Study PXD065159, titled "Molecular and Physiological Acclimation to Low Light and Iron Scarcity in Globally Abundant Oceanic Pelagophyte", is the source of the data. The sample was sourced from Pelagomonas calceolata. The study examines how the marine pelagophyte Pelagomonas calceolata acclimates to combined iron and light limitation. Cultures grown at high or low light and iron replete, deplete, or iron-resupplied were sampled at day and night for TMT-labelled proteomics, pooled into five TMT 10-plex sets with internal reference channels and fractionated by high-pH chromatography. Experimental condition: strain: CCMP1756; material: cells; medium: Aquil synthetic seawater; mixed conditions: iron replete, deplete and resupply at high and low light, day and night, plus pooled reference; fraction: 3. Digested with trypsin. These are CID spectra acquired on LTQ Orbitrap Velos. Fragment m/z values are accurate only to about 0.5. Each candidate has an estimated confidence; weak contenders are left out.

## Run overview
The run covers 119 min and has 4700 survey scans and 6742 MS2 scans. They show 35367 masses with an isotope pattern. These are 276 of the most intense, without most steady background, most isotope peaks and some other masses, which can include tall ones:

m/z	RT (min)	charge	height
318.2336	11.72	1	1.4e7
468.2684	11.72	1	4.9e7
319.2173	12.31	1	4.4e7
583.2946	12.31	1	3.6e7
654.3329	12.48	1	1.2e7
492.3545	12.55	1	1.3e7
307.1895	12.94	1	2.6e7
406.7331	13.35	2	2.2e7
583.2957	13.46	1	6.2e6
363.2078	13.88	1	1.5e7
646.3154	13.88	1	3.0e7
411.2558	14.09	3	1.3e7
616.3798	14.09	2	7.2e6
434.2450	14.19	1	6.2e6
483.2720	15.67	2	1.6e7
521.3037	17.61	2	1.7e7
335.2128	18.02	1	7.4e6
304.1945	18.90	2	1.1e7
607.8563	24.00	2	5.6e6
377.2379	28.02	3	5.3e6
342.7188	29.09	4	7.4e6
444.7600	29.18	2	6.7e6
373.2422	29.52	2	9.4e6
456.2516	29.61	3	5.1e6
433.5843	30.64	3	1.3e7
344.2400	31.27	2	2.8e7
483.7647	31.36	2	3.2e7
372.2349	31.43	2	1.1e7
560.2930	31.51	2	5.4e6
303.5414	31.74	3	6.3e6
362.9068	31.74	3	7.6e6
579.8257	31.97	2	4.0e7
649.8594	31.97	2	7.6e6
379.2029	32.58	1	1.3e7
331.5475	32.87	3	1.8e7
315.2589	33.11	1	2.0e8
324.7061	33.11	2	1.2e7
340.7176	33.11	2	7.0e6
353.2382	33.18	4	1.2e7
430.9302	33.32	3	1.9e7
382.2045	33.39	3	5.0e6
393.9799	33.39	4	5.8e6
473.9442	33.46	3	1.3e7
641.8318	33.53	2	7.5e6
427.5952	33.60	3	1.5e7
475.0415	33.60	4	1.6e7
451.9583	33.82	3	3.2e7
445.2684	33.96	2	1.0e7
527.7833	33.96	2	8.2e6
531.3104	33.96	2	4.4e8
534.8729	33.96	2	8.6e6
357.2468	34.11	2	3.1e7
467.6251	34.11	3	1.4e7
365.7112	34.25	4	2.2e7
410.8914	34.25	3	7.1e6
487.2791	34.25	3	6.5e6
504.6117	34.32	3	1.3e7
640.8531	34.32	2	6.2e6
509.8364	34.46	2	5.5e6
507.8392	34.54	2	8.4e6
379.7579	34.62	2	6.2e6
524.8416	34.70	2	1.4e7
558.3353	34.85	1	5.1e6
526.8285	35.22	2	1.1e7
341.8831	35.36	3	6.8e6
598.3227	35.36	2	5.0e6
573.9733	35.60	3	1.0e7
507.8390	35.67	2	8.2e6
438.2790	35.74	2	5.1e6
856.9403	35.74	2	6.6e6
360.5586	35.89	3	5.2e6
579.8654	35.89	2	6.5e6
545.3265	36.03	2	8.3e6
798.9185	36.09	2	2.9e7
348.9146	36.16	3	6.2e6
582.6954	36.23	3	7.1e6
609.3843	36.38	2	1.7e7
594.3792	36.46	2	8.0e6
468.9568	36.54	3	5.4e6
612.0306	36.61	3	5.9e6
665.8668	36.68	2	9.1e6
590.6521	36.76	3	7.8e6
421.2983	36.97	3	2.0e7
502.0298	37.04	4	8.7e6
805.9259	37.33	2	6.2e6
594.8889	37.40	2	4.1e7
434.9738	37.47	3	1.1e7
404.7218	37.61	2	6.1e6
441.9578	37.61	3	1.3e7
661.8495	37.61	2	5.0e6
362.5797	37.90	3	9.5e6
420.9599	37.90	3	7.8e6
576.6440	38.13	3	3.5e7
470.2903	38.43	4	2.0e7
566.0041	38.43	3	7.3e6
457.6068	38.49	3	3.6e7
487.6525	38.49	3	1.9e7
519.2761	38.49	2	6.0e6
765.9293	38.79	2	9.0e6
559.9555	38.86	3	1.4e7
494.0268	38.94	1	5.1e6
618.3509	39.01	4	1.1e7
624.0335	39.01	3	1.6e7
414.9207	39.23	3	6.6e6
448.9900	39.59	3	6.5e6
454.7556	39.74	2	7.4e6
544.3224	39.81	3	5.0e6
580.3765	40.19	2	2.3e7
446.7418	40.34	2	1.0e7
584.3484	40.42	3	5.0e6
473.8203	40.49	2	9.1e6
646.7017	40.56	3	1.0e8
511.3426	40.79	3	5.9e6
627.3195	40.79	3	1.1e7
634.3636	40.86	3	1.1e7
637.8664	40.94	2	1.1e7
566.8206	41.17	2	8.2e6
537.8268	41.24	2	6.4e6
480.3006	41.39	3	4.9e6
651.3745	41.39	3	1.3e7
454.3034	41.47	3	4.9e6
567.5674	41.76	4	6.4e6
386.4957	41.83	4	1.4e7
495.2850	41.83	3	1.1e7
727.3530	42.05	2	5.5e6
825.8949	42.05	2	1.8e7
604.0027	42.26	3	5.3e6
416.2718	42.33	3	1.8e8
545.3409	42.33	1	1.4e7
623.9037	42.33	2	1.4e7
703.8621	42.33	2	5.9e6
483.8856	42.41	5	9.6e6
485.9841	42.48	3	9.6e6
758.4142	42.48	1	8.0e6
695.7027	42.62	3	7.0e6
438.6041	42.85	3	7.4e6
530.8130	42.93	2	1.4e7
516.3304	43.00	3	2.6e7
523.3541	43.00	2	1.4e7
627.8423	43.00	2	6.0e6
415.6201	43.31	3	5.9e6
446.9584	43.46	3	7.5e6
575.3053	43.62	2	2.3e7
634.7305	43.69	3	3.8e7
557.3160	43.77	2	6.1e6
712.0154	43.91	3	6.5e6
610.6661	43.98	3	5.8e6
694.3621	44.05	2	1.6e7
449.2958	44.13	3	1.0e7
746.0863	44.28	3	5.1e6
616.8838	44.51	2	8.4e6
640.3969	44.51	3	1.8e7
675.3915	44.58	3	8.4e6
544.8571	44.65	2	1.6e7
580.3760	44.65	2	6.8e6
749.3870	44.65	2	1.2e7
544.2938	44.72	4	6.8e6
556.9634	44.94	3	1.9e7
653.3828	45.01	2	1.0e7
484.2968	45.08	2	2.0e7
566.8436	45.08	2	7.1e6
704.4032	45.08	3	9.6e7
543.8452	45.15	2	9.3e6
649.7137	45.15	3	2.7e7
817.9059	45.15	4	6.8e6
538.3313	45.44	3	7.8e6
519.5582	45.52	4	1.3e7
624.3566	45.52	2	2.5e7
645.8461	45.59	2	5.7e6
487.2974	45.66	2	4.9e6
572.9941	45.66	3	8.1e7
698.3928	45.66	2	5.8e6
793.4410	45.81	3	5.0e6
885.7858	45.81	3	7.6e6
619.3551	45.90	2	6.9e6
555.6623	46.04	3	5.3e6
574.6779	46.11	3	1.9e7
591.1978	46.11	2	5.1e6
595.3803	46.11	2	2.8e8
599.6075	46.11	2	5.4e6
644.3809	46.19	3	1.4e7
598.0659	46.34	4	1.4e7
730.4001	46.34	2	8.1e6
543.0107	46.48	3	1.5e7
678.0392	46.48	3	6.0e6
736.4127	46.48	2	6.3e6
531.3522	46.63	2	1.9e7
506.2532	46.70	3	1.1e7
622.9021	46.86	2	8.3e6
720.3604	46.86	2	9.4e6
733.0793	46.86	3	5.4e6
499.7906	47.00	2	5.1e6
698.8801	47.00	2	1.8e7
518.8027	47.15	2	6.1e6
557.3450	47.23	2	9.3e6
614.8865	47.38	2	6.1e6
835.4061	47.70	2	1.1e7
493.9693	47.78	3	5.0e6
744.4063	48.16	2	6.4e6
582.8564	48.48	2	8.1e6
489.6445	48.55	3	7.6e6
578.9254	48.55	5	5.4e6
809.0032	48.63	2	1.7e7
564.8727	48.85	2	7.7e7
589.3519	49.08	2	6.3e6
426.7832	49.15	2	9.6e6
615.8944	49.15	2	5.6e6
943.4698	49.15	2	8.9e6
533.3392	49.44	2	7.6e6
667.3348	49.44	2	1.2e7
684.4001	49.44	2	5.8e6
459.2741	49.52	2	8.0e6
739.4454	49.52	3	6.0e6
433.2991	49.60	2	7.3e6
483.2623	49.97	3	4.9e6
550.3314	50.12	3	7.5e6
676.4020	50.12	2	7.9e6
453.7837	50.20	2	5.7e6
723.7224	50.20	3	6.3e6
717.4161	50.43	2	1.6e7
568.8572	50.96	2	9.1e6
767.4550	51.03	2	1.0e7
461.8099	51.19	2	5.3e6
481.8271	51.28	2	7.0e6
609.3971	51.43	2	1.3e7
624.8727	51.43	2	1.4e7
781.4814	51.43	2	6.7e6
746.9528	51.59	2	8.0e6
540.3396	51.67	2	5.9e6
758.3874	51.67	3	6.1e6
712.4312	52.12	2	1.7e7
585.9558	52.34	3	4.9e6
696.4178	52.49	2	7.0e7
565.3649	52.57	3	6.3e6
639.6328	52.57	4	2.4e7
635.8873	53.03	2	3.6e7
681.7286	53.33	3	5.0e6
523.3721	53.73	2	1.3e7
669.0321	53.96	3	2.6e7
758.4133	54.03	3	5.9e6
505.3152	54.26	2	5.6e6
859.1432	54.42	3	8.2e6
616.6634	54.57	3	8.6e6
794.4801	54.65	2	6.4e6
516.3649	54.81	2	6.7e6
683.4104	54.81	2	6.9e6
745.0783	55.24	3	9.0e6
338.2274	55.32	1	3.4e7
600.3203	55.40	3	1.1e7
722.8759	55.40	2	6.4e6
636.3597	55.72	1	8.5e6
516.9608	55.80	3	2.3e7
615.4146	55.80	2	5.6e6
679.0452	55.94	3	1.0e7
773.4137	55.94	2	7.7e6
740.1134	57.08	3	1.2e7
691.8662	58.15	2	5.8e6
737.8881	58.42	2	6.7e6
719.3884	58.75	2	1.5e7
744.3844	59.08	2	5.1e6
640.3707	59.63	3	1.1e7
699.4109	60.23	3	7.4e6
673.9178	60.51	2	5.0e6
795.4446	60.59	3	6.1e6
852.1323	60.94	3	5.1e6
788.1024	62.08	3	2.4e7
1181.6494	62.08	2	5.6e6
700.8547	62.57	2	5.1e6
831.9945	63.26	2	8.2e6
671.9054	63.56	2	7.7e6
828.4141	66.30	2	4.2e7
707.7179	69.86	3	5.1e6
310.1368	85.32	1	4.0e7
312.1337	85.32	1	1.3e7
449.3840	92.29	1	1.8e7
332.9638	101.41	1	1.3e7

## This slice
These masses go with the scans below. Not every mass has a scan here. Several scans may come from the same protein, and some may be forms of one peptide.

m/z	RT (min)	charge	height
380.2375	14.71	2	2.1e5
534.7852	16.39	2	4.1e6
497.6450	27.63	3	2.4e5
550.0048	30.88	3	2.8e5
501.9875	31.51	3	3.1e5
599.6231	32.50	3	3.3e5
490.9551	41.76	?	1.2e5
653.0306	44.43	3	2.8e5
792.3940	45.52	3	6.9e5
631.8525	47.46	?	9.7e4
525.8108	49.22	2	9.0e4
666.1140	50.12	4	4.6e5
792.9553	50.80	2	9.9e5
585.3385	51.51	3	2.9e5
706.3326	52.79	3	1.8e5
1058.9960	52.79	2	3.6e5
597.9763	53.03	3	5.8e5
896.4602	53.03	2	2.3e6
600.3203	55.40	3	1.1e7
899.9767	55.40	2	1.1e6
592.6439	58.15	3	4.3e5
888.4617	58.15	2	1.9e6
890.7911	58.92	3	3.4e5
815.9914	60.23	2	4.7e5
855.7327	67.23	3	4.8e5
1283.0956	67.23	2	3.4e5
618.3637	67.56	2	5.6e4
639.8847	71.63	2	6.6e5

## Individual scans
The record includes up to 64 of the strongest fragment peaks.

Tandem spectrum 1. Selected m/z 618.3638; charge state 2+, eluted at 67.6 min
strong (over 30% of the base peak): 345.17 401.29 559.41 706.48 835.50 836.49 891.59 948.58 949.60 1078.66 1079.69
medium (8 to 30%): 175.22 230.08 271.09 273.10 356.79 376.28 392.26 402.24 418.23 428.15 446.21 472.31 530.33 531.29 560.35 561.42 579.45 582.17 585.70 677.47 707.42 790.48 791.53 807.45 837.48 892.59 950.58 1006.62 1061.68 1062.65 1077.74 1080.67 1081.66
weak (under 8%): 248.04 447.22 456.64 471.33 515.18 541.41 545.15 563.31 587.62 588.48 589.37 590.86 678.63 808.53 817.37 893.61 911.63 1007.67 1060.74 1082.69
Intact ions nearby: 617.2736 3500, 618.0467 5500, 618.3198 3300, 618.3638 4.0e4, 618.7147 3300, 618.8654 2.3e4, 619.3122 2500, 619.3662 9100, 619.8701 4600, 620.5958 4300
Suggested sequence: [TMT6plex]-DTLFELIR - 99%
Ion assignments: 835.50 is b5, 948.58 is b6, 401.29 is y3, 559.41 is b3, 891.59 is y7, 836.49 is b5 M+1, 345.17 is b1, 706.48 is b4, 949.60 is b6 M+1, 1061.68 is b7, 892.59 is y7 M+1, 677.47 is y5, 402.24 is y3 M+1, 790.48 is y6, 446.21 is b2, 707.42 is b4 M+1, 1062.65 is b7 M+1, 560.35 is b3 M+1, 530.33 is y4, 791.53 is y6 M+1, 807.45 is a5, 175.22 is y1, 418.23 is a2, 678.63 is y5 M+1, 541.41 is b3-H2O, 447.22 is b2 M+1, 817.37 is b5-H2O

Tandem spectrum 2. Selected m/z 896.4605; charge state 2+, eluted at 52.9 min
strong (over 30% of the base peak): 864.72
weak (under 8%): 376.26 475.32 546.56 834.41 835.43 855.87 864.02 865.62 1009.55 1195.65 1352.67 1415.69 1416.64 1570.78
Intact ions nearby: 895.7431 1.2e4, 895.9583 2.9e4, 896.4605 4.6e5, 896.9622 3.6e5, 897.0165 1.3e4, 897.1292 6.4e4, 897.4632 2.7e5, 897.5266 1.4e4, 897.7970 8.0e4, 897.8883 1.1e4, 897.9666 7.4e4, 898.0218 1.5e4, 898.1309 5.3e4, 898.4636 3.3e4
Suggested sequence: [TMT6plex]-M[Oxidation]GYWDANYAVK[TMT6plex] - 90%
Ion assignments: 376.26 is y1, 475.32 is y2, 1416.64 is b10, 1195.65 is y8, 1009.55 is y7, 1415.69 is y10

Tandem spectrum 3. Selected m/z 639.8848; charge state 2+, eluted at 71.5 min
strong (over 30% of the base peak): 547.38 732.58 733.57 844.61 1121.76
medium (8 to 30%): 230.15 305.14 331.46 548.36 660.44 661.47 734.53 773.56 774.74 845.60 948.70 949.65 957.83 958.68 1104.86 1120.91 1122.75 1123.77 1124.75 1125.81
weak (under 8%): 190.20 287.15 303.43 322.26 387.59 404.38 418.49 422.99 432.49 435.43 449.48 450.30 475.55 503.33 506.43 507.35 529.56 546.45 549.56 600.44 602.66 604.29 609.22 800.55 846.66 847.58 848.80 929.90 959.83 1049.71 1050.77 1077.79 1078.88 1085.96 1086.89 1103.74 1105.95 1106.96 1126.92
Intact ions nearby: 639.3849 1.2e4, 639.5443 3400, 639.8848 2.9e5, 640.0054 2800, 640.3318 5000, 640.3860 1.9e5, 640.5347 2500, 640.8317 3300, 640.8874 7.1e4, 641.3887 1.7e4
Suggested sequence: [TMT6plex]-TTDLLALFR - 99%
Ion assignments: 547.38 is b3, 732.58 is y6, 844.61 is b6, 733.57 is y6 M+1, 957.83 is b7, 773.56 is b5, 660.44 is b4, 548.36 is b3 M+1, 845.60 is b6 M+1, 948.70 is y8, 958.68 is b7 M+1, 774.74 is b5 M+1, 1104.86 is b8, 331.46 is b1, 661.47 is b4 M+1, 949.65 is y8 M+1, 506.43 is y4, 322.26 is y2, 847.58 is y7, 435.43 is y3, 303.43 is a1, 1105.95 is b8 M+1, 432.49 is b2, 404.38 is a2, 1086.89 is b8-H2O

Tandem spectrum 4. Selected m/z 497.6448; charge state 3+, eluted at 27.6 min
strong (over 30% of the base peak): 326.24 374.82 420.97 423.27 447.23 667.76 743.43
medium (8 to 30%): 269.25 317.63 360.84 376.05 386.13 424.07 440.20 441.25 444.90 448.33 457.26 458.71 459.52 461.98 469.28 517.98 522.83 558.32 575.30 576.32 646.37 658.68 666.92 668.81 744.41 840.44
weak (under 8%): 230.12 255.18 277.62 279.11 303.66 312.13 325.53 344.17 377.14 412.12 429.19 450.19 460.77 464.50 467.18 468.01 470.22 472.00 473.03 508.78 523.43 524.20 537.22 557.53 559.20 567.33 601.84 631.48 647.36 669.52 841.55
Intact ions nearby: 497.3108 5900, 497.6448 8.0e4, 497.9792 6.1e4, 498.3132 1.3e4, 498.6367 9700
Suggested sequence: [TMT6plex]-RAPPPPAQAK[TMT6plex] - 99%
Ion assignments: 374.82 is b5(2+), 326.24 is b4(2+), 420.97 is y6(2+), 423.27 is b6(2+), 743.43 is y5, 447.23 is y2, 522.83 is b8(2+), 440.20 is b2-NH3, 575.30 is y3, 646.37 is y4, 458.71 is b7(2+), 517.98 is y8(2+), 386.13 is b1, 744.41 is y5 M+1, 558.32 is b9(2+) or y3-NH3, 469.28 is y7(2+), 457.26 is b2, 840.44 is y6, 448.33 is y2 M+1, 576.32 is y3 M+1, 441.25 is b2-NH3 M+1, 647.36 is y4 M+1, 277.62 is b3(2+), 841.55 is y6 M+1

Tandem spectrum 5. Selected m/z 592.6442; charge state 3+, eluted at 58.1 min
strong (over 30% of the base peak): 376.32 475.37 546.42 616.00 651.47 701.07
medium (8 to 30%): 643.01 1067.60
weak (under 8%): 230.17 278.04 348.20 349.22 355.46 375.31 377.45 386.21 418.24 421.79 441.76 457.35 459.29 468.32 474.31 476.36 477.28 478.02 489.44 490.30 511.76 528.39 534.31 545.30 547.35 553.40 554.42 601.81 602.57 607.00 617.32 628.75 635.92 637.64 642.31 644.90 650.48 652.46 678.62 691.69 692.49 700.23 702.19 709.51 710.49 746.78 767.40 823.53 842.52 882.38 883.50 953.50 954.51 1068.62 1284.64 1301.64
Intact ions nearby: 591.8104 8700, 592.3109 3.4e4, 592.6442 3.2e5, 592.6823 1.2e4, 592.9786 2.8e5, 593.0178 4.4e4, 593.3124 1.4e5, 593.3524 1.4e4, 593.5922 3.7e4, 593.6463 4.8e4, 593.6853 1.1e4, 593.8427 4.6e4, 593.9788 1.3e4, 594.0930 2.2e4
Suggested sequence: [TMT6plex]-MGYWDANYAVK[TMT6plex] - 99%
Ion assignments: 616.00 is b8(2+), 651.47 is b9(2+), 376.32 is y1, 475.37 is y2, 701.07 is b10(2+), 546.42 is y3, 1067.60 is b7, 547.35 is y3 M+1, 476.36 is y2 M+1, 882.38 is b5, 953.50 is b6, 377.45 is y1 M+1, 534.31 is b7(2+), 709.51 is y4, 607.00 is b8-H2O(2+), 1068.62 is b7 M+1, 553.40 is a3, 642.31 is b9-H2O(2+), 767.40 is b4, 710.49 is y4 M+1, 1301.64 is b9, 883.50 is b5 M+1, 954.51 is b6 M+1, 823.53 is y5

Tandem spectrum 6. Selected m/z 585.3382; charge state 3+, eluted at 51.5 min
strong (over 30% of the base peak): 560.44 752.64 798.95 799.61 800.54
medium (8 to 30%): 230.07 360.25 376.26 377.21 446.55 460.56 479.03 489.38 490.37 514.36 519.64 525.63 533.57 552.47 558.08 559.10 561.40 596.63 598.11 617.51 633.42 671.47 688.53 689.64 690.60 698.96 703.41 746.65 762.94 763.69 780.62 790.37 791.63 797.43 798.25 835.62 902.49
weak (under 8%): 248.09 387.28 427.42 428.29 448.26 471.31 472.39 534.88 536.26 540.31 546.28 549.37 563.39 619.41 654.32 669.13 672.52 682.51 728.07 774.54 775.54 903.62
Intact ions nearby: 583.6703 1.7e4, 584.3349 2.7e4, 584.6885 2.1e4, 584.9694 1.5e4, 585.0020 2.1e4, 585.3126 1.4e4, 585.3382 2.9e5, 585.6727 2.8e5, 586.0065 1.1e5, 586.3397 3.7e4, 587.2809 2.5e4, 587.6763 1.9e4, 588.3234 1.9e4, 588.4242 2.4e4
Suggested sequence: [TMT6plex]-FADRAEFQALK[TMT6plex] - 99%
Ion assignments: 560.44 is y3, 376.26 is y1, 596.63 is y8(2+), 790.37 is b5, 489.38 is y2, 689.64 is y10(2+) or b10(2+), 598.11 is b8(2+), 671.47 is y4-NH3, 688.53 is y4, 835.62 is y5, 633.42 is b9(2+), 360.25 is b4(2+), 561.40 is y3 M+1, 472.39 is y2-NH3, 471.31 is y2-H2O, 672.52 is y4-NH3 M+1, 563.39 is b3, 448.26 is b2

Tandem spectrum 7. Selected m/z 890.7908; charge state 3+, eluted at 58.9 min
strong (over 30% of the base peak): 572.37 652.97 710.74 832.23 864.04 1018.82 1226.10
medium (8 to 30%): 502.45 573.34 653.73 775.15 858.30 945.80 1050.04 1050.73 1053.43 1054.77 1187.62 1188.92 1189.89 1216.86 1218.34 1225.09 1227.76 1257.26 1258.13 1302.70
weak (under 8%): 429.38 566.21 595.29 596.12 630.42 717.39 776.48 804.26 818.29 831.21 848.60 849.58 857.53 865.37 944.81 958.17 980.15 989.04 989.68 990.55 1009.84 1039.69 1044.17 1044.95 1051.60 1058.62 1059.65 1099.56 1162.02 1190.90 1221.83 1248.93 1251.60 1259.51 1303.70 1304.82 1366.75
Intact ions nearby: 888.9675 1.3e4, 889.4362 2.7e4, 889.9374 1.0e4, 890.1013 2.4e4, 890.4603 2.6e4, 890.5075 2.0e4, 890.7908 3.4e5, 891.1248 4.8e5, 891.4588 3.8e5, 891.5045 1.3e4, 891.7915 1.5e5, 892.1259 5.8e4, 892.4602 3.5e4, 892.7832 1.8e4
Suggested sequence: [TMT6plex]-GGLDFLK[TMT6plex]DDENINSQPFM[Oxidation]R - 99%
Ion assignments: 710.74 is b9(2+), 652.97 is b8(2+), 832.23 is b11(2+), 572.37 is b4, 1053.43 is b15(2+), 775.15 is b10(2+), 945.80 is b13(2+), 1050.04 is y15(2+), 573.34 is b4 M+1, 1248.93 is b18(2+), 1251.60 is y10, 989.04 is b14(2+), 566.21 is y4, 990.55 is y8-H2O, 429.38 is a3, 1366.75 is y11

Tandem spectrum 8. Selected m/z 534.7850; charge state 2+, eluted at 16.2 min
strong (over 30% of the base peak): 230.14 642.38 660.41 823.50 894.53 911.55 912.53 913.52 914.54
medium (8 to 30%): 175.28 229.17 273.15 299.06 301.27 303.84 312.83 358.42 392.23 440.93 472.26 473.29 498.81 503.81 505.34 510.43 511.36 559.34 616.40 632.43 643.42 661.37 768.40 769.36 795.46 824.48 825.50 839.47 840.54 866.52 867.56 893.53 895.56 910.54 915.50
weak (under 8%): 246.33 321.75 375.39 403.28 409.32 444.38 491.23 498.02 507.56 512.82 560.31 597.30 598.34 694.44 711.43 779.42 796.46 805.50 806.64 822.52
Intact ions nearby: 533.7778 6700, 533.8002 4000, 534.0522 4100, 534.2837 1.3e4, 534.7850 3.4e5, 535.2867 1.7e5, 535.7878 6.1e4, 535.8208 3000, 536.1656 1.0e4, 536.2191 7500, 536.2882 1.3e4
Suggested sequence: [TMT6plex]-AGNSTYAR - 99%
Ion assignments: 660.41 is b5, 894.53 is b7, 823.50 is b6, 642.38 is b5-H2O, 768.40 is y7, 472.26 is b3, 175.28 is y1, 895.56 is b7 M+1, 229.17 is y2-NH3, 301.27 is b1, 661.37 is b5 M+1, 392.23 is y3-NH3, 824.48 is b6 M+1, 559.34 is b4, 769.36 is y7 M+1, 795.46 is a6, 510.43 is y4, 632.43 is a5, 866.52 is a7, 358.42 is b2, 597.30 is y5, 805.50 is b6-H2O, 444.38 is a3, 711.43 is y6, 409.32 is y3, 694.44 is y6-NH3, 560.31 is b4 M+1, 246.33 is y2

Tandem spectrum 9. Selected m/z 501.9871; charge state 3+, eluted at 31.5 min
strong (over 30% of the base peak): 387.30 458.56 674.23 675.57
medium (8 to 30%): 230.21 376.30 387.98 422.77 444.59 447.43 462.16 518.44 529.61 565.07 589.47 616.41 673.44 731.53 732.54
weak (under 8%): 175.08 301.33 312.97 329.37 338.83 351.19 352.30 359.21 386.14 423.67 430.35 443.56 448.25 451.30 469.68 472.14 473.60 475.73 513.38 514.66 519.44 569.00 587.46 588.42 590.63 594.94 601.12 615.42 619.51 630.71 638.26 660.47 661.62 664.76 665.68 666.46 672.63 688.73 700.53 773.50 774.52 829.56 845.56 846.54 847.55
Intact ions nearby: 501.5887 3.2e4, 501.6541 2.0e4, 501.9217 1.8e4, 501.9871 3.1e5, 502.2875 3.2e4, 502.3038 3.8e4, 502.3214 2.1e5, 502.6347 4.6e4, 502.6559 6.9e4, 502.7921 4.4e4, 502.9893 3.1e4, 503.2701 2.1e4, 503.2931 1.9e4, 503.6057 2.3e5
Suggested sequence: [TMT6plex]-K[TMT6plex]ADAAAAAK[TMT6plex] - 99%
Ion assignments: 387.30 is b3(2+), 458.56 is b5(2+), 731.53 is y6, 422.77 is b4(2+), 529.61 is b7(2+), 447.43 is y2, 518.44 is y3, 589.47 is y4, 376.30 is y1, 732.54 is y6 M+1, 565.07 is b8(2+), 660.47 is y5, 846.54 is y7, 587.46 is b1, 773.50 is b3, 519.44 is y3 M+1, 430.35 is y2-NH3, 448.25 is y2 M+1, 774.52 is b3 M+1, 590.63 is y4 M+1, 661.62 is y5 M+1

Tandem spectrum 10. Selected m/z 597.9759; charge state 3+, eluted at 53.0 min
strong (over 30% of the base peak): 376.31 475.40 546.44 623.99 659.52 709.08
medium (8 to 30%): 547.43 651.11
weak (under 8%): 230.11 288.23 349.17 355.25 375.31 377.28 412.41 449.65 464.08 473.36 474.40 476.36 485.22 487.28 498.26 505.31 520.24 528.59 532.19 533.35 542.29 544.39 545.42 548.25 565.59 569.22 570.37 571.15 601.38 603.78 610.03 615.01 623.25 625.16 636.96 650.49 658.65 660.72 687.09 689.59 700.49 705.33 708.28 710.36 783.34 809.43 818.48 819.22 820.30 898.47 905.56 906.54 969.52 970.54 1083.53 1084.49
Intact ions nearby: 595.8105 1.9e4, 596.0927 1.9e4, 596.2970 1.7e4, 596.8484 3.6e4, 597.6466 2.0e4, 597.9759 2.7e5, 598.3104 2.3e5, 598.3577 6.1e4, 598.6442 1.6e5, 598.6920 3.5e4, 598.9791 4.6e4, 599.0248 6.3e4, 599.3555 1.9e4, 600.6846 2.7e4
Relative to scan 5, this peptide measures about 16.00 Da heavier. Recurring here: that scan's y1, y2 and y3. Shifted by that mass, divided by the ion's charge: scan 5's b4 to 783.34, b5 to 898.47, b6 to 969.52, b7 to 1083.53, b7(2+) to 542.29.
Suggested sequence: [TMT6plex]-M[Oxidation]GYWDANYAVK[TMT6plex] - 99%
Ion assignments: 623.99 is b8(2+), 659.52 is b9(2+), 475.40 is y2, 709.08 is b10(2+), 376.31 is y1, 546.44 is y3, 547.43 is y3 M+1, 651.11 is b9-NH3(2+), 1083.53 is b7, 377.28 is b1, 650.49 is b9-H2O(2+), 485.22 is b6(2+), 615.01 is b8-H2O(2+), 542.29 is b7(2+), 898.47 is b5, 1084.49 is b7 M+1, 969.52 is b6, 783.34 is b4, 505.31 is y7(2+), 355.25 is y4(2+), 970.54 is b6 M+1

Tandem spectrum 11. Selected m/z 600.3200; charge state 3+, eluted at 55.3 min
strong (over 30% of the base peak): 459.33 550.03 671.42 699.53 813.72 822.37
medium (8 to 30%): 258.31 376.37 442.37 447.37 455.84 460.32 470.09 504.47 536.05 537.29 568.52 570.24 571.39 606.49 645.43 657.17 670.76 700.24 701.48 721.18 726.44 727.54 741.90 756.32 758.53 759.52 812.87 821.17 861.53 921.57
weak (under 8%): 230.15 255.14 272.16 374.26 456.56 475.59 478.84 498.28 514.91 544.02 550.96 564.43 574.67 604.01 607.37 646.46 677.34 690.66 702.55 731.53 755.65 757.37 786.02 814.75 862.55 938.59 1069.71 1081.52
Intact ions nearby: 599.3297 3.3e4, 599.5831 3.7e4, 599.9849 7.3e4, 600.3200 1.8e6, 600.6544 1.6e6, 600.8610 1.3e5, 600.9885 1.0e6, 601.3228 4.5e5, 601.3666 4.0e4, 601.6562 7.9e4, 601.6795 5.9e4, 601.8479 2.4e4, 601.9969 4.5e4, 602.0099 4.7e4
Suggested sequence: [TMT6plex]-ERFLYC[Carbamidomethyl]IEGINR - 99%
Ion assignments: 699.53 is b9(2+), 459.33 is y4, 550.03 is b6(2+), 812.87 is b11(2+), 758.53 is b4-NH3, 756.32 is b10(2+), 645.43 is b3-NH3, 670.76 is b8(2+), 861.53 is y7, 606.49 is b7(2+), 460.32 is y4 M+1, 470.09 is b5(2+), 721.18 is y11(2+), 759.52 is b4-NH3 M+1, 258.31 is b2(2+), 921.57 is b5-NH3, 442.37 is y4-NH3, 938.59 is b5, 862.55 is y7 M+1, 272.16 is y2-NH3, 498.28 is b2-NH3, 646.46 is b3-NH3 M+1

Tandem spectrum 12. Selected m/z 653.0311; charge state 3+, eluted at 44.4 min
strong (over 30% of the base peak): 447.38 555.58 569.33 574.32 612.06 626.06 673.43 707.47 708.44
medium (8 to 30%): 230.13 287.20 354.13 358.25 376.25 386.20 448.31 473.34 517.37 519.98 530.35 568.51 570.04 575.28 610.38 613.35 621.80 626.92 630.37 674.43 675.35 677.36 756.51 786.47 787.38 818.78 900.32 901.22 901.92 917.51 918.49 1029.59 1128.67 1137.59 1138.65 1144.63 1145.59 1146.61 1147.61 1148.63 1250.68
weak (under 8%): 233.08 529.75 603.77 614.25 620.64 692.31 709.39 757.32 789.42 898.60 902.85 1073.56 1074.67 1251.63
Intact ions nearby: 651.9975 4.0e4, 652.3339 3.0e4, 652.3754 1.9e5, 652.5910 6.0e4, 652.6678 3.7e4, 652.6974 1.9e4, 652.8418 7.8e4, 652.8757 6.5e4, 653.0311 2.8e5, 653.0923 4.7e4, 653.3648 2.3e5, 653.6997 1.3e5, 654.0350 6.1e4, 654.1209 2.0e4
Suggested sequence: [TMT6plex]-SERYESGVIPYAK[TMT6plex] - 99%
Ion assignments: 707.47 is y4, 626.06 is b9(2+), 569.33 is b8(2+), 574.32 is a3, 708.44 is y4 M+1, 447.38 is y2, 610.38 is y3, 519.98 is b7(2+), 376.25 is y1, 358.25 is y1-H2O, 1137.59 is b8, 1250.68 is b9, 1138.65 is b8 M+1, 448.31 is y2 M+1, 1251.63 is b9 M+1

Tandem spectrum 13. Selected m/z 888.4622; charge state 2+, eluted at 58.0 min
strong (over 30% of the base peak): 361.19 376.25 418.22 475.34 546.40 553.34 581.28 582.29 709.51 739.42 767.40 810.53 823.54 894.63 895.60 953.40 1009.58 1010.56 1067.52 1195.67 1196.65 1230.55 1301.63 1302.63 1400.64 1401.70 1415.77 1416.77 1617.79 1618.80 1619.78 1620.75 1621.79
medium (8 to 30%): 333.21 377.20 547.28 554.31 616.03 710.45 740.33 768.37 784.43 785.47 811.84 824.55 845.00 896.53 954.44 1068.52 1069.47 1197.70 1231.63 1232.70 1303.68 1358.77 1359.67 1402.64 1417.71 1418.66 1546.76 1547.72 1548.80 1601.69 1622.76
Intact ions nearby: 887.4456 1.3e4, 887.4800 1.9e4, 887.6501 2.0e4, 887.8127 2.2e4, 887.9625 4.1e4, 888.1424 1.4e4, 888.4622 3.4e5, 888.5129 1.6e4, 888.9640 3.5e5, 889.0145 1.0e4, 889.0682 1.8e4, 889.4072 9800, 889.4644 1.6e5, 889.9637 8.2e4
The same neutral mass as scan 5, at another charge and at about the same time. The peaks in common include scan 5's b6, b7, b9, y1, y2, y3, y4 and y5.
Suggested sequence: [TMT6plex]-MGYWDANYAVK[TMT6plex] - 99%
Ion assignments: 376.25 is y1, 581.28 is b3, 894.63 is y6, 553.34 is a3, 1195.67 is y8, 1400.64 is b10, 1009.58 is y7, 475.34 is y2, 418.22 is b2, 1301.63 is b9, 709.51 is y4, 1415.77 is y10, 361.19 is b1, 546.40 is y3, 1230.55 is b8, 767.40 is b4, 1067.52 is b7, 1401.70 is b10 M+1, 823.54 is y5, 1196.65 is y8 M+1, 953.40 is b6, 739.42 is a4, 895.60 is y6 M+1, 1010.56 is y7 M+1, 1302.63 is b9 M+1, 1416.77 is y10 M+1, 582.29 is b3 M+1, 1068.52 is b7 M+1, 1231.63 is b8 M+1, 824.55 is y5 M+1, 710.45 is y4 M+1, 333.21 is a1, 377.20 is y1 M+1, 1358.77 is y9, 954.44 is b6 M+1, 1359.67 is y9 M+1, 547.28 is y3 M+1

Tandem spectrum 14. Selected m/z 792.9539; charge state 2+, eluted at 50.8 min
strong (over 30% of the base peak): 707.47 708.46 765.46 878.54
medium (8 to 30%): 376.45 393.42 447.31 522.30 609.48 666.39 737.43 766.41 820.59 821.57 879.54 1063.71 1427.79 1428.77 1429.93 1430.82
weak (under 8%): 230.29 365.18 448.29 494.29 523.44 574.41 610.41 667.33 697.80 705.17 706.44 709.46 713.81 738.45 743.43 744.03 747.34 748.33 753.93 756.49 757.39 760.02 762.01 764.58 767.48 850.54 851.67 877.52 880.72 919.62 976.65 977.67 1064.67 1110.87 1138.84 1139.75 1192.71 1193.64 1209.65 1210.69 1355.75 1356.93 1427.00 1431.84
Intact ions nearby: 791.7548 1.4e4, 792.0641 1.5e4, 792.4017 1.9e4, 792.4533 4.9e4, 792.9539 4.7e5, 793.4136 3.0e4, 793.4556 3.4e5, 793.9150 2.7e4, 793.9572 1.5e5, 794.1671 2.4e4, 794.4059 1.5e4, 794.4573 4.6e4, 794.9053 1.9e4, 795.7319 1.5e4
Compared with scan 12, the neutral mass is about 372.18 Da lighter. Shared peaks include scan 12's y1, y2, y3 and y4. Moved by the same mass: that scan's b8 to 765.46 (b5 here), b9 to 878.54 (b6 here).
Suggested sequence: [TMT6plex]-YESGVIPYAK[TMT6plex] - 99%
Ion assignments: 707.47 is y4, 878.54 is b6, 765.46 is b5, 708.46 is y4 M+1, 879.54 is b6 M+1, 666.39 is b4, 766.41 is b5 M+1, 820.59 is y5, 522.30 is b2, 737.43 is a5, 376.45 is y1, 447.31 is y2, 1063.71 is y8, 821.57 is y5 M+1, 393.42 is b1, 609.48 is b3, 667.33 is b4 M+1, 976.65 is y7, 610.41 is y3, 1192.71 is y9, 1064.67 is y8 M+1, 977.67 is y7 M+1, 494.29 is a2, 523.44 is b2 M+1, 1209.65 is b9, 850.54 is a6, 919.62 is y6, 1193.64 is y9 M+1, 1210.69 is b9 M+1, 747.34 is b5-H2O, 448.29 is y2 M+1

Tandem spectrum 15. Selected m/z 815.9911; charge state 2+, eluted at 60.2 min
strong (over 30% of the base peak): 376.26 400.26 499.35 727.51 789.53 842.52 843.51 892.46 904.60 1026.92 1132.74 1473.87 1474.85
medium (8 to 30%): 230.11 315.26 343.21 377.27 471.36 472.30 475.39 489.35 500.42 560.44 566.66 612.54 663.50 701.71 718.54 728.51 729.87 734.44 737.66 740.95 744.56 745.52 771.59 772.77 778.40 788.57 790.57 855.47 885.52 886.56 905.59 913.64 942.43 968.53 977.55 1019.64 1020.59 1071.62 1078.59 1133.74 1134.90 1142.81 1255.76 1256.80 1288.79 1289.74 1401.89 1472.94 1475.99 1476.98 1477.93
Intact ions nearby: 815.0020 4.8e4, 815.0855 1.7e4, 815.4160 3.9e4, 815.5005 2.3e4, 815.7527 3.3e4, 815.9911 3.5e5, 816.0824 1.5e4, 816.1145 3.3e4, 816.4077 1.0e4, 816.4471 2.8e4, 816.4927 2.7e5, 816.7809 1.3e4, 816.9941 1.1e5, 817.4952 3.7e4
Suggested sequence: [TMT6plex]-LGVLDDAGTALK[TMT6plex] - 99%
Ion assignments: 842.52 is b6, 789.53 is y6, 727.51 is b5, 904.60 is y7, 376.26 is y1, 499.35 is b3, 843.51 is b6 M+1, 1132.74 is y9, 400.26 is b2, 790.57 is y6 M+1, 728.51 is b5 M+1, 905.59 is y7 M+1, 1019.64 is y8, 1288.79 is y11, 718.54 is y5, 471.36 is a3 or y2-H2O, 489.35 is y2, 1142.81 is b10, 612.54 is b4, 343.21 is b1, 913.64 is b7, 1020.59 is y8 M+1, 1255.76 is b11, 1289.74 is y11 M+1, 771.59 is y6-H2O, 1133.74 is y9 M+1, 560.44 is y3, 377.27 is y1 M+1, 315.26 is a1, 886.56 is y7-H2O, 1256.80 is b11 M+1, 1071.62 is b9, 500.42 is b3 M+1

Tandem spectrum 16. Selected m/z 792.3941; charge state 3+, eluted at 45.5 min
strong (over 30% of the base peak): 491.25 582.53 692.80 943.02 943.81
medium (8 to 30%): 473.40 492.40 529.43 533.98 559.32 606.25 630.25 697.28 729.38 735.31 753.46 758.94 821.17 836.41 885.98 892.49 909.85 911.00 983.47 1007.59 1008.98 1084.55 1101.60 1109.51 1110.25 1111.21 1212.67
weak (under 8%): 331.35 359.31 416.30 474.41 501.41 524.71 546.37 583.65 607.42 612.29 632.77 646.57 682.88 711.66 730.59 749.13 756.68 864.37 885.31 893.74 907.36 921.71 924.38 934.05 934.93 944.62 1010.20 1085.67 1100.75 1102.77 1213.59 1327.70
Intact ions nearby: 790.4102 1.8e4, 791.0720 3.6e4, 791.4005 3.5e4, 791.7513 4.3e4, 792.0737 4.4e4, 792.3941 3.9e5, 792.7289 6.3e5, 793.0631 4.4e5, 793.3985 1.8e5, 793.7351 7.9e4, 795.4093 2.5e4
Suggested sequence: [TMT6plex]-EGLTVYRDQTFTEDQTSR - 99%
Ion assignments: 943.02 is b14(2+), 491.25 is y4, 582.53 is b8(2+), 729.38 is b5, 606.25 is y5, 1008.98 is y17(2+), 630.25 is b4, 492.40 is y4 M+1, 821.17 is b12(2+), 1084.55 is y9, 697.28 is b10(2+), 892.49 is b6, 983.47 is y8, 836.41 is y7, 735.31 is y6, 529.43 is b3, 1212.67 is y10, 416.30 is b2, 924.38 is y15(2+), 646.57 is b9(2+), 612.29 is b4-H2O, 934.05 is b14-H2O(2+), 1213.59 is y10 M+1, 1085.67 is y9 M+1, 1327.70 is y11, 359.31 is b1, 607.42 is y5 M+1

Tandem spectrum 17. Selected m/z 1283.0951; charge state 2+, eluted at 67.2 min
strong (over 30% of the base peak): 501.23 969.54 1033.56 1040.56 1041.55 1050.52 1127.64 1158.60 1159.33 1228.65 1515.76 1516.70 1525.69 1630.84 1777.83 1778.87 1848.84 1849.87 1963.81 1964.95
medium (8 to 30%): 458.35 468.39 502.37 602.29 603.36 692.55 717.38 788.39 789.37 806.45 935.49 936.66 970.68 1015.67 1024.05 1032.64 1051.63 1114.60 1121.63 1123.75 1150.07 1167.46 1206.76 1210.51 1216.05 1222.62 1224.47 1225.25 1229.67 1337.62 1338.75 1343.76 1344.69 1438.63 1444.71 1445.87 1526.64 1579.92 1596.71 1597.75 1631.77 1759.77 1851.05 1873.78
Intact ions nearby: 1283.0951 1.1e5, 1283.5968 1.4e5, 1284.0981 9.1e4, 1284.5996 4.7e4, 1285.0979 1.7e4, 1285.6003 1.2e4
Suggested sequence: [TMT6plex]-DISFNYASTDTADFADTPTANV - 99%
Ion assignments: 1040.56 is b7, 1515.76 is b12, 501.23 is y5, 1777.83 is b14, 1516.70 is b12 M+1, 1848.84 is b15, 1963.81 is b16, 1849.87 is b15 M+1, 969.54 is b6, 1630.84 is b13, 1778.87 is b14 M+1, 1127.64 is b8, 1050.52 is y10, 1964.95 is b16 M+1, 1525.69 is y15, 1228.65 is b9, 1041.55 is b7 M+1, 602.29 is y6, 788.39 is y8, 1343.76 is b10, 1337.62 is y13, 1596.71 is y16, 1444.71 is b11, 935.49 is y9, 1631.77 is b13 M+1, 1229.67 is b9 M+1, 1526.64 is y15 M+1, 1344.69 is b10 M+1, 970.68 is b6 M+1, 806.45 is b5, 1873.78 is y18, 1438.63 is y14, 1759.77 is y17, 1121.63 is y11, 692.55 is b4, 1445.87 is b11 M+1, 717.38 is y7, 458.35 is b2, 1597.75 is y16 M+1, 1051.63 is y10 M+1, 603.36 is y6 M+1, 1210.51 is b9-H2O, 936.66 is y9 M+1, 1222.62 is y12, 1338.75 is y13 M+1, 502.37 is y5 M+1

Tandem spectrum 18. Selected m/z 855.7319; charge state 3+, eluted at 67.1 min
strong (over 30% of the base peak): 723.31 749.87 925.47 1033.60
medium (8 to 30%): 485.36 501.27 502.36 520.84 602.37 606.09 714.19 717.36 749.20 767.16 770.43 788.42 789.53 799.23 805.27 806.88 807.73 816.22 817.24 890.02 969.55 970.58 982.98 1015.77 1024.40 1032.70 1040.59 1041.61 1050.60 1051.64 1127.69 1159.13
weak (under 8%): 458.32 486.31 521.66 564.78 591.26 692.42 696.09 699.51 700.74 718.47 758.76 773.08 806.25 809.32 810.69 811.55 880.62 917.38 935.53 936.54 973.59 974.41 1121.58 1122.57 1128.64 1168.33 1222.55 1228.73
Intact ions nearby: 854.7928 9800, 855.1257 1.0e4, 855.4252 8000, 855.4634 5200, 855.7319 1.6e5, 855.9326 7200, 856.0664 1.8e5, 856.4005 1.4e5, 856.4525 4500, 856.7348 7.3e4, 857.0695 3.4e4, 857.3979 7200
The same neutral mass as scan 17, in a different charge state and at about the same time. Recurring here: that scan's y5, y6, y7, y8, y9, y10, y11 and y12.
Suggested sequence: [TMT6plex]-DISFNYASTDTADFADTPTANV - 99%
Ion assignments: 723.31 is b11(2+), 501.27 is y5, 1040.59 is b7, 788.42 is y8, 806.88 is b13-H2O(2+), 602.37 is y6, 1050.60 is y10, 717.36 is y7, 969.55 is b6, 1041.61 is b7 M+1, 1127.69 is b8, 1051.64 is y10 M+1, 502.36 is y5 M+1, 970.58 is b6 M+1, 789.53 is y8 M+1, 770.43 is y8-H2O, 816.22 is b13(2+), 1121.58 is y11, 935.53 is y9, 458.32 is b2, 692.42 is b4, 973.59 is b16-H2O(2+), 718.47 is y7 M+1, 1228.73 is b9, 1128.64 is b8 M+1, 1122.57 is y11 M+1, 1222.55 is y12, 936.54 is y9 M+1

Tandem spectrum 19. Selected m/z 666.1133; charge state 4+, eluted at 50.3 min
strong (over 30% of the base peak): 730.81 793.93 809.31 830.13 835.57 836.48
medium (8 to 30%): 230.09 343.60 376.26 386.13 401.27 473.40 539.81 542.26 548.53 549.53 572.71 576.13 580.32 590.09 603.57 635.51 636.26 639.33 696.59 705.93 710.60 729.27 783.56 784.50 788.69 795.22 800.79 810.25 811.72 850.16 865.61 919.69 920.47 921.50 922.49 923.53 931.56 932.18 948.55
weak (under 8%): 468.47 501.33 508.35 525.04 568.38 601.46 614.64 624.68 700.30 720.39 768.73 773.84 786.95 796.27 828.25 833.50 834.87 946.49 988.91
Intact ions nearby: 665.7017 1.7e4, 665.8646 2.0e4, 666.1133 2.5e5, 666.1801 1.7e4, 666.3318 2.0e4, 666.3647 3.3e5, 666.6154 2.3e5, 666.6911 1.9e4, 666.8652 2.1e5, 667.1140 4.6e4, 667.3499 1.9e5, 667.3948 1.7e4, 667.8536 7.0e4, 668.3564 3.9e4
Suggested sequence: [TMT6plex]-NEGRNYIEEGPQILRDTAK[TMT6plex] - 95%
Ion assignments: 730.81 is y17(3+), 809.31 is b12(2+), 793.93 is y12(2+), 603.57 is b8(2+), 729.27 is y11(2+), 548.53 is y3, 376.26 is y1, 473.40 is b2, 696.59 is b10(2+), 931.56 is y14(2+), 783.56 is b5-NH3, 636.26 is y9(2+), 850.16 is y13(2+), 865.61 is b13(2+), 549.53 is y3 M+1, 946.49 is b6-NH3, 773.84 is y18(3+), 988.91 is y15(2+)

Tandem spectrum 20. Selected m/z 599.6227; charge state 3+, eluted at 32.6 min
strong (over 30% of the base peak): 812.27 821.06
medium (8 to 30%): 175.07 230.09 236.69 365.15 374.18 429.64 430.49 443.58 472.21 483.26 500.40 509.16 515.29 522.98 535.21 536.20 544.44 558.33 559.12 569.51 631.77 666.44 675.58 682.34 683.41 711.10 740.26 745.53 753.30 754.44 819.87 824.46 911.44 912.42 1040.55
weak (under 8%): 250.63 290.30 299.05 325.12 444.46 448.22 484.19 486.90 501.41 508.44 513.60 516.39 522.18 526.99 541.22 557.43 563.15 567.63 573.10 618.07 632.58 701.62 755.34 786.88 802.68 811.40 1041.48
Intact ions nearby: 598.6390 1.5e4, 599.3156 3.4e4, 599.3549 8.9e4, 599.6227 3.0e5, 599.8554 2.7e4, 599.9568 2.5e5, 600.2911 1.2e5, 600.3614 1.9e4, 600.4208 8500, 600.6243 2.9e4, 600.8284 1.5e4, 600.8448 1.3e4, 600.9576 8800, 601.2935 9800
Suggested sequence: [TMT6plex]-RNPC[Carbamidomethyl]EGTAFSASDR - 99%
Ion assignments: 812.27 is b13(2+), 535.21 is y5, 682.34 is y6, 558.33 is b8(2+), 675.58 is b10(2+), 522.98 is b7(2+), 666.44 is b10-H2O(2+), 711.10 is b11(2+), 569.51 is a3, 483.26 is b2-NH3, 753.30 is y7, 911.44 is y9, 683.41 is y6 M+1, 631.77 is b9(2+), 536.20 is y5 M+1, 1040.55 is y10, 745.53 is b12-H2O(2+), 500.40 is b2, 175.07 is y1, 472.21 is b6(2+) or a2, 912.42 is y9 M+1, 1041.48 is y10 M+1, 484.19 is b2-NH3 M+1, 448.22 is y4, 250.63 is b2(2+)

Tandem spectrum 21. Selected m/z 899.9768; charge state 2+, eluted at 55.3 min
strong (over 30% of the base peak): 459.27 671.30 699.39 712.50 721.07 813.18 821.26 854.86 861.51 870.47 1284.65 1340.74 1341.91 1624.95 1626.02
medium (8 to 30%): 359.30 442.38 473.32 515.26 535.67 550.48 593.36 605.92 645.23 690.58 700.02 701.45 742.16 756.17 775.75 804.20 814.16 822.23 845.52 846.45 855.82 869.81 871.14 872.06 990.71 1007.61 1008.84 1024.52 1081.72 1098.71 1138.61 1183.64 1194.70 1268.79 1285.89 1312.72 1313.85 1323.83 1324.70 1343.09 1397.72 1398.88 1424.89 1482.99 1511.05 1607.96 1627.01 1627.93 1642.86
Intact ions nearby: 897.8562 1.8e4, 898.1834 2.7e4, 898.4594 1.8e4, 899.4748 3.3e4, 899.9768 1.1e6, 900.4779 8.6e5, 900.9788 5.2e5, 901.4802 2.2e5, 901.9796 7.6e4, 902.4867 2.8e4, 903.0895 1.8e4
Same neutral mass as scan 11, at another charge and at about the same time. Recurring here: that scan's b9(2+), b10(2+), b11(2+), y4, y7 and y11(2+).
Suggested sequence: [TMT6plex]-ERFLYC[Carbamidomethyl]IEGINR - 99%
Ion assignments: 721.07 is y11(2+), 1340.74 is b8, 459.27 is y4, 861.51 is y7, 813.18 is b11(2+), 1624.95 is b11, 1341.91 is b8 M+1, 699.39 is b9(2+), 1626.02 is b11 M+1, 1284.65 is y10, 515.26 is b2, 1183.64 is a7, 701.45 is y6, 1312.72 is a8, 1397.72 is b9, 756.17 is b10(2+), 359.30 is b1, 1098.71 is b6, 1194.70 is b7-NH3, 1398.88 is b9 M+1, 1024.52 is y8, 442.38 is y4-NH3

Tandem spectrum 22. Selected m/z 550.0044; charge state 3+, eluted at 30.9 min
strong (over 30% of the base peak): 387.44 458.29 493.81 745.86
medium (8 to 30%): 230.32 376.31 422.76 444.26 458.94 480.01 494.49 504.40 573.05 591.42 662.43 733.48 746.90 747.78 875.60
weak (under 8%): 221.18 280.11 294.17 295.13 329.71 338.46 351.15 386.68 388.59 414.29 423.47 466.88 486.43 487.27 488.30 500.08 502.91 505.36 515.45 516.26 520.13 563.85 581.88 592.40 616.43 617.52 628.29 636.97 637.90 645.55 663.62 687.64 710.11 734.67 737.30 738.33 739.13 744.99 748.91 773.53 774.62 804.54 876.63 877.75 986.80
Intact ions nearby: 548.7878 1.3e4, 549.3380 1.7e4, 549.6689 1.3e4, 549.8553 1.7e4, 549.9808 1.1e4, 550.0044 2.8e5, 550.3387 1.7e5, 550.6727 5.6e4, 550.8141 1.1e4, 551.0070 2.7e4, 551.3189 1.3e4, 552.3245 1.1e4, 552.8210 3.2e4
Suggested sequence: [TMT6plex]-K[TMT6plex]ADAAAASQK[TMT6plex] - 99%
Ion assignments: 387.44 is b3(2+), 493.81 is b6(2+), 458.29 is b5(2+), 591.42 is y3, 422.76 is b4(2+), 662.43 is y4, 376.31 is y1, 875.60 is y7, 573.05 is b8(2+), 504.40 is y2, 733.48 is y5, 876.63 is y7 M+1, 592.40 is y3 M+1, 663.62 is y4 M+1, 636.97 is b9(2+), 804.54 is y6, 505.36 is y2 M+1, 734.67 is y5 M+1, 773.53 is b3

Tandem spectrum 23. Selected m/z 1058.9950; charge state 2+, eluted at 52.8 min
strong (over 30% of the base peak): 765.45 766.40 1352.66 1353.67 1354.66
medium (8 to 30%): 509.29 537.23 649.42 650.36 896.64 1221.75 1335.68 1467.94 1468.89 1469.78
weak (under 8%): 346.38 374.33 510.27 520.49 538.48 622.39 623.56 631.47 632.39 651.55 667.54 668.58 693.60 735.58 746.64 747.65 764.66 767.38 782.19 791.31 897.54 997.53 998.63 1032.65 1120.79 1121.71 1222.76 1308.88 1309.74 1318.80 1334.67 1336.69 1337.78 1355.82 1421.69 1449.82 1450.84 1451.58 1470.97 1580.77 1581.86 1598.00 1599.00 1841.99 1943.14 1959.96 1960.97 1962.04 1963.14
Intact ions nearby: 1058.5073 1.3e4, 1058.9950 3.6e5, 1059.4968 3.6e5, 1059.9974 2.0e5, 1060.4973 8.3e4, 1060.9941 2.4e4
Suggested sequence: [TMT6plex]-GSYLN[Deamidated]MTAGNNDEMITR - 99%
Ion assignments: 765.45 is b5, 1352.66 is y12, 766.40 is b5 M+1, 1468.89 is b12, 649.42 is y5, 537.23 is b3, 1469.78 is b12 M+1, 1467.94 is y13, 1335.68 is b11-H2O or y12-NH3, 896.64 is b6, 1221.75 is y11 or b10-H2O, 509.29 is a3, 764.66 is y6, 520.49 is y4, 622.39 is a4, 374.33 is b2, 997.53 is b7, 897.54 is b6 M+1, 1120.79 is y10, 1449.82 is y13-H2O, 1598.00 is b13, 1121.71 is y10 M+1, 1599.00 is b13 M+1, 631.47 is y5-H2O, 1334.67 is y12-H2O, 998.63 is b7 M+1, 1841.99 is b15, 1032.65 is y9-NH3, 346.38 is a2, 1943.14 is b16

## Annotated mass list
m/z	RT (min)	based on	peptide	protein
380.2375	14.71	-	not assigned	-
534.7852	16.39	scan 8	[TMT6plex]-AGNSTYAR	Ribulose bisphosphate carboxylase large chain (A0A7S3ZJL7)
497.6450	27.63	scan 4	[TMT6plex]-RAPPPPAQAK[TMT6plex]	C3H1-type domain-containing protein (A0A8J2SEV7)
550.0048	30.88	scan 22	[TMT6plex]-K[TMT6plex]ADAAAASQK[TMT6plex]	Uncharacterized protein (A0A8J2S6S2)
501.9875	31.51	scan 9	[TMT6plex]-K[TMT6plex]ADAAAAAK[TMT6plex]	Uncharacterized protein (A0A8J2S6S2)
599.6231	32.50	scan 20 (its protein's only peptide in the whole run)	[TMT6plex]-RNPC[Carbamidomethyl]EGTAFSASDR	DUF4168 domain-containing protein (A0A7S3ZP61) (rests on one peptide)
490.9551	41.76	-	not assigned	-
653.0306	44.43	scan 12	[TMT6plex]-SERYESGVIPYAK[TMT6plex]	Ribulose bisphosphate carboxylase large chain (A0A7S3ZJL7)
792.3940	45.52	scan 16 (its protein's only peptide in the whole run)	[TMT6plex]-EGLTVYRDQTFTEDQTSR	Peptidase M1 leukotriene A4 hydrolase/aminopeptidase C-terminal domain-containing protein (A0A7S3ZQH5) (rests on one peptide)
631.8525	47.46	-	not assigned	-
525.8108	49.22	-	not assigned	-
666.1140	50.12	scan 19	[TMT6plex]-NEGRNYIEEGPQILRDTAK[TMT6plex]	Ribulose bisphosphate carboxylase large chain (A0A7S3ZJL7)
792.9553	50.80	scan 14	[TMT6plex]-YESGVIPYAK[TMT6plex]	Ribulose bisphosphate carboxylase large chain (A0A7S3ZJL7)
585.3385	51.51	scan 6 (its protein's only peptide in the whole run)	[TMT6plex]-FADRAEFQALK[TMT6plex]	Glutathione transferase (A0A8J2SZF7) (rests on one peptide)
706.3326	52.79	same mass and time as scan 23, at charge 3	[TMT6plex]-GSYLN[Deamidated]MTAGNNDEMITR	Ribulose bisphosphate carboxylase large chain (A0A7S3ZJL7)
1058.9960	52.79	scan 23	[TMT6plex]-GSYLN[Deamidated]MTAGNNDEMITR	Ribulose bisphosphate carboxylase large chain (A0A7S3ZJL7)
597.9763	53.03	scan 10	[TMT6plex]-M[Oxidation]GYWDANYAVK[TMT6plex]	Ribulose bisphosphate carboxylase large chain (A0A7S3ZJL7)
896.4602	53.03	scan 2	[TMT6plex]-M[Oxidation]GYWDANYAVK[TMT6plex]	Ribulose bisphosphate carboxylase large chain (A0A7S3ZJL7)
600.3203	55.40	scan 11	[TMT6plex]-ERFLYC[Carbamidomethyl]IEGINR	Ribulose bisphosphate carboxylase large chain (A0A7S3ZJL7)
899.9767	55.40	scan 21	[TMT6plex]-ERFLYC[Carbamidomethyl]IEGINR	Ribulose bisphosphate carboxylase large chain (A0A7S3ZJL7)
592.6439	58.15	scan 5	[TMT6plex]-MGYWDANYAVK[TMT6plex]	Ribulose bisphosphate carboxylase large chain (A0A7S3ZJL7)
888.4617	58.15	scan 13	[TMT6plex]-MGYWDANYAVK[TMT6plex]	Ribulose bisphosphate carboxylase large chain (A0A7S3ZJL7)
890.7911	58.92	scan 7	[TMT6plex]-GGLDFLK[TMT6plex]DDENINSQPFM[Oxidation]R	Ribulose bisphosphate carboxylase large chain (A0A7S3ZJL7)
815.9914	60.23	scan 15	[TMT6plex]-LGVLDDAGTALK[TMT6plex]	C3H1-type domain-containing protein (A0A8J2SEV7)
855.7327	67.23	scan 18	[TMT6plex]-DISFNYASTDTADFADTPTANV	Ribulose bisphosphate carboxylase large chain (A0A7S3ZJL7)
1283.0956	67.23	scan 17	[TMT6plex]-DISFNYASTDTADFADTPTANV	Ribulose bisphosphate carboxylase large chain (A0A7S3ZJL7)
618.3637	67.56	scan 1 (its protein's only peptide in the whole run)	[TMT6plex]-DTLFELIR	Serine/threonine protein phosphatase 2A regulatory subunit (A0A8J2SJG1) (rests on one peptide)
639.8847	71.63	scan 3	[TMT6plex]-TTDLLALFR	Ribulose bisphosphate carboxylase large chain (A0A7S3ZJL7)

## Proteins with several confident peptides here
- Scans 2, 3, 5, 7, 8, 10, 11, 12, 13, 14, 17, 18, 19, 21 and 23: 10 peptides of Ribulose bisphosphate carboxylase large chain (PCAL00307_LOCUS749, A0A7S3ZJL7). These scans cover residues 13-45, 199-217, 220-231, 241-257, 299-306, 435-453 and 467-488 of its 488 residues.
- Scans 4 and 15: 2 peptides of C3H1-type domain-containing protein (PECAL_2P24110, A0A8J2SEV7). These scans cover residues 127-136 and 530-541 of its 744 residues.
- Scans 9 and 22: 2 peptides of Uncharacterized protein (PECAL_1P12670, A0A8J2S6S2). These scans cover residues 253-262 and 296-304 of its 441 residues.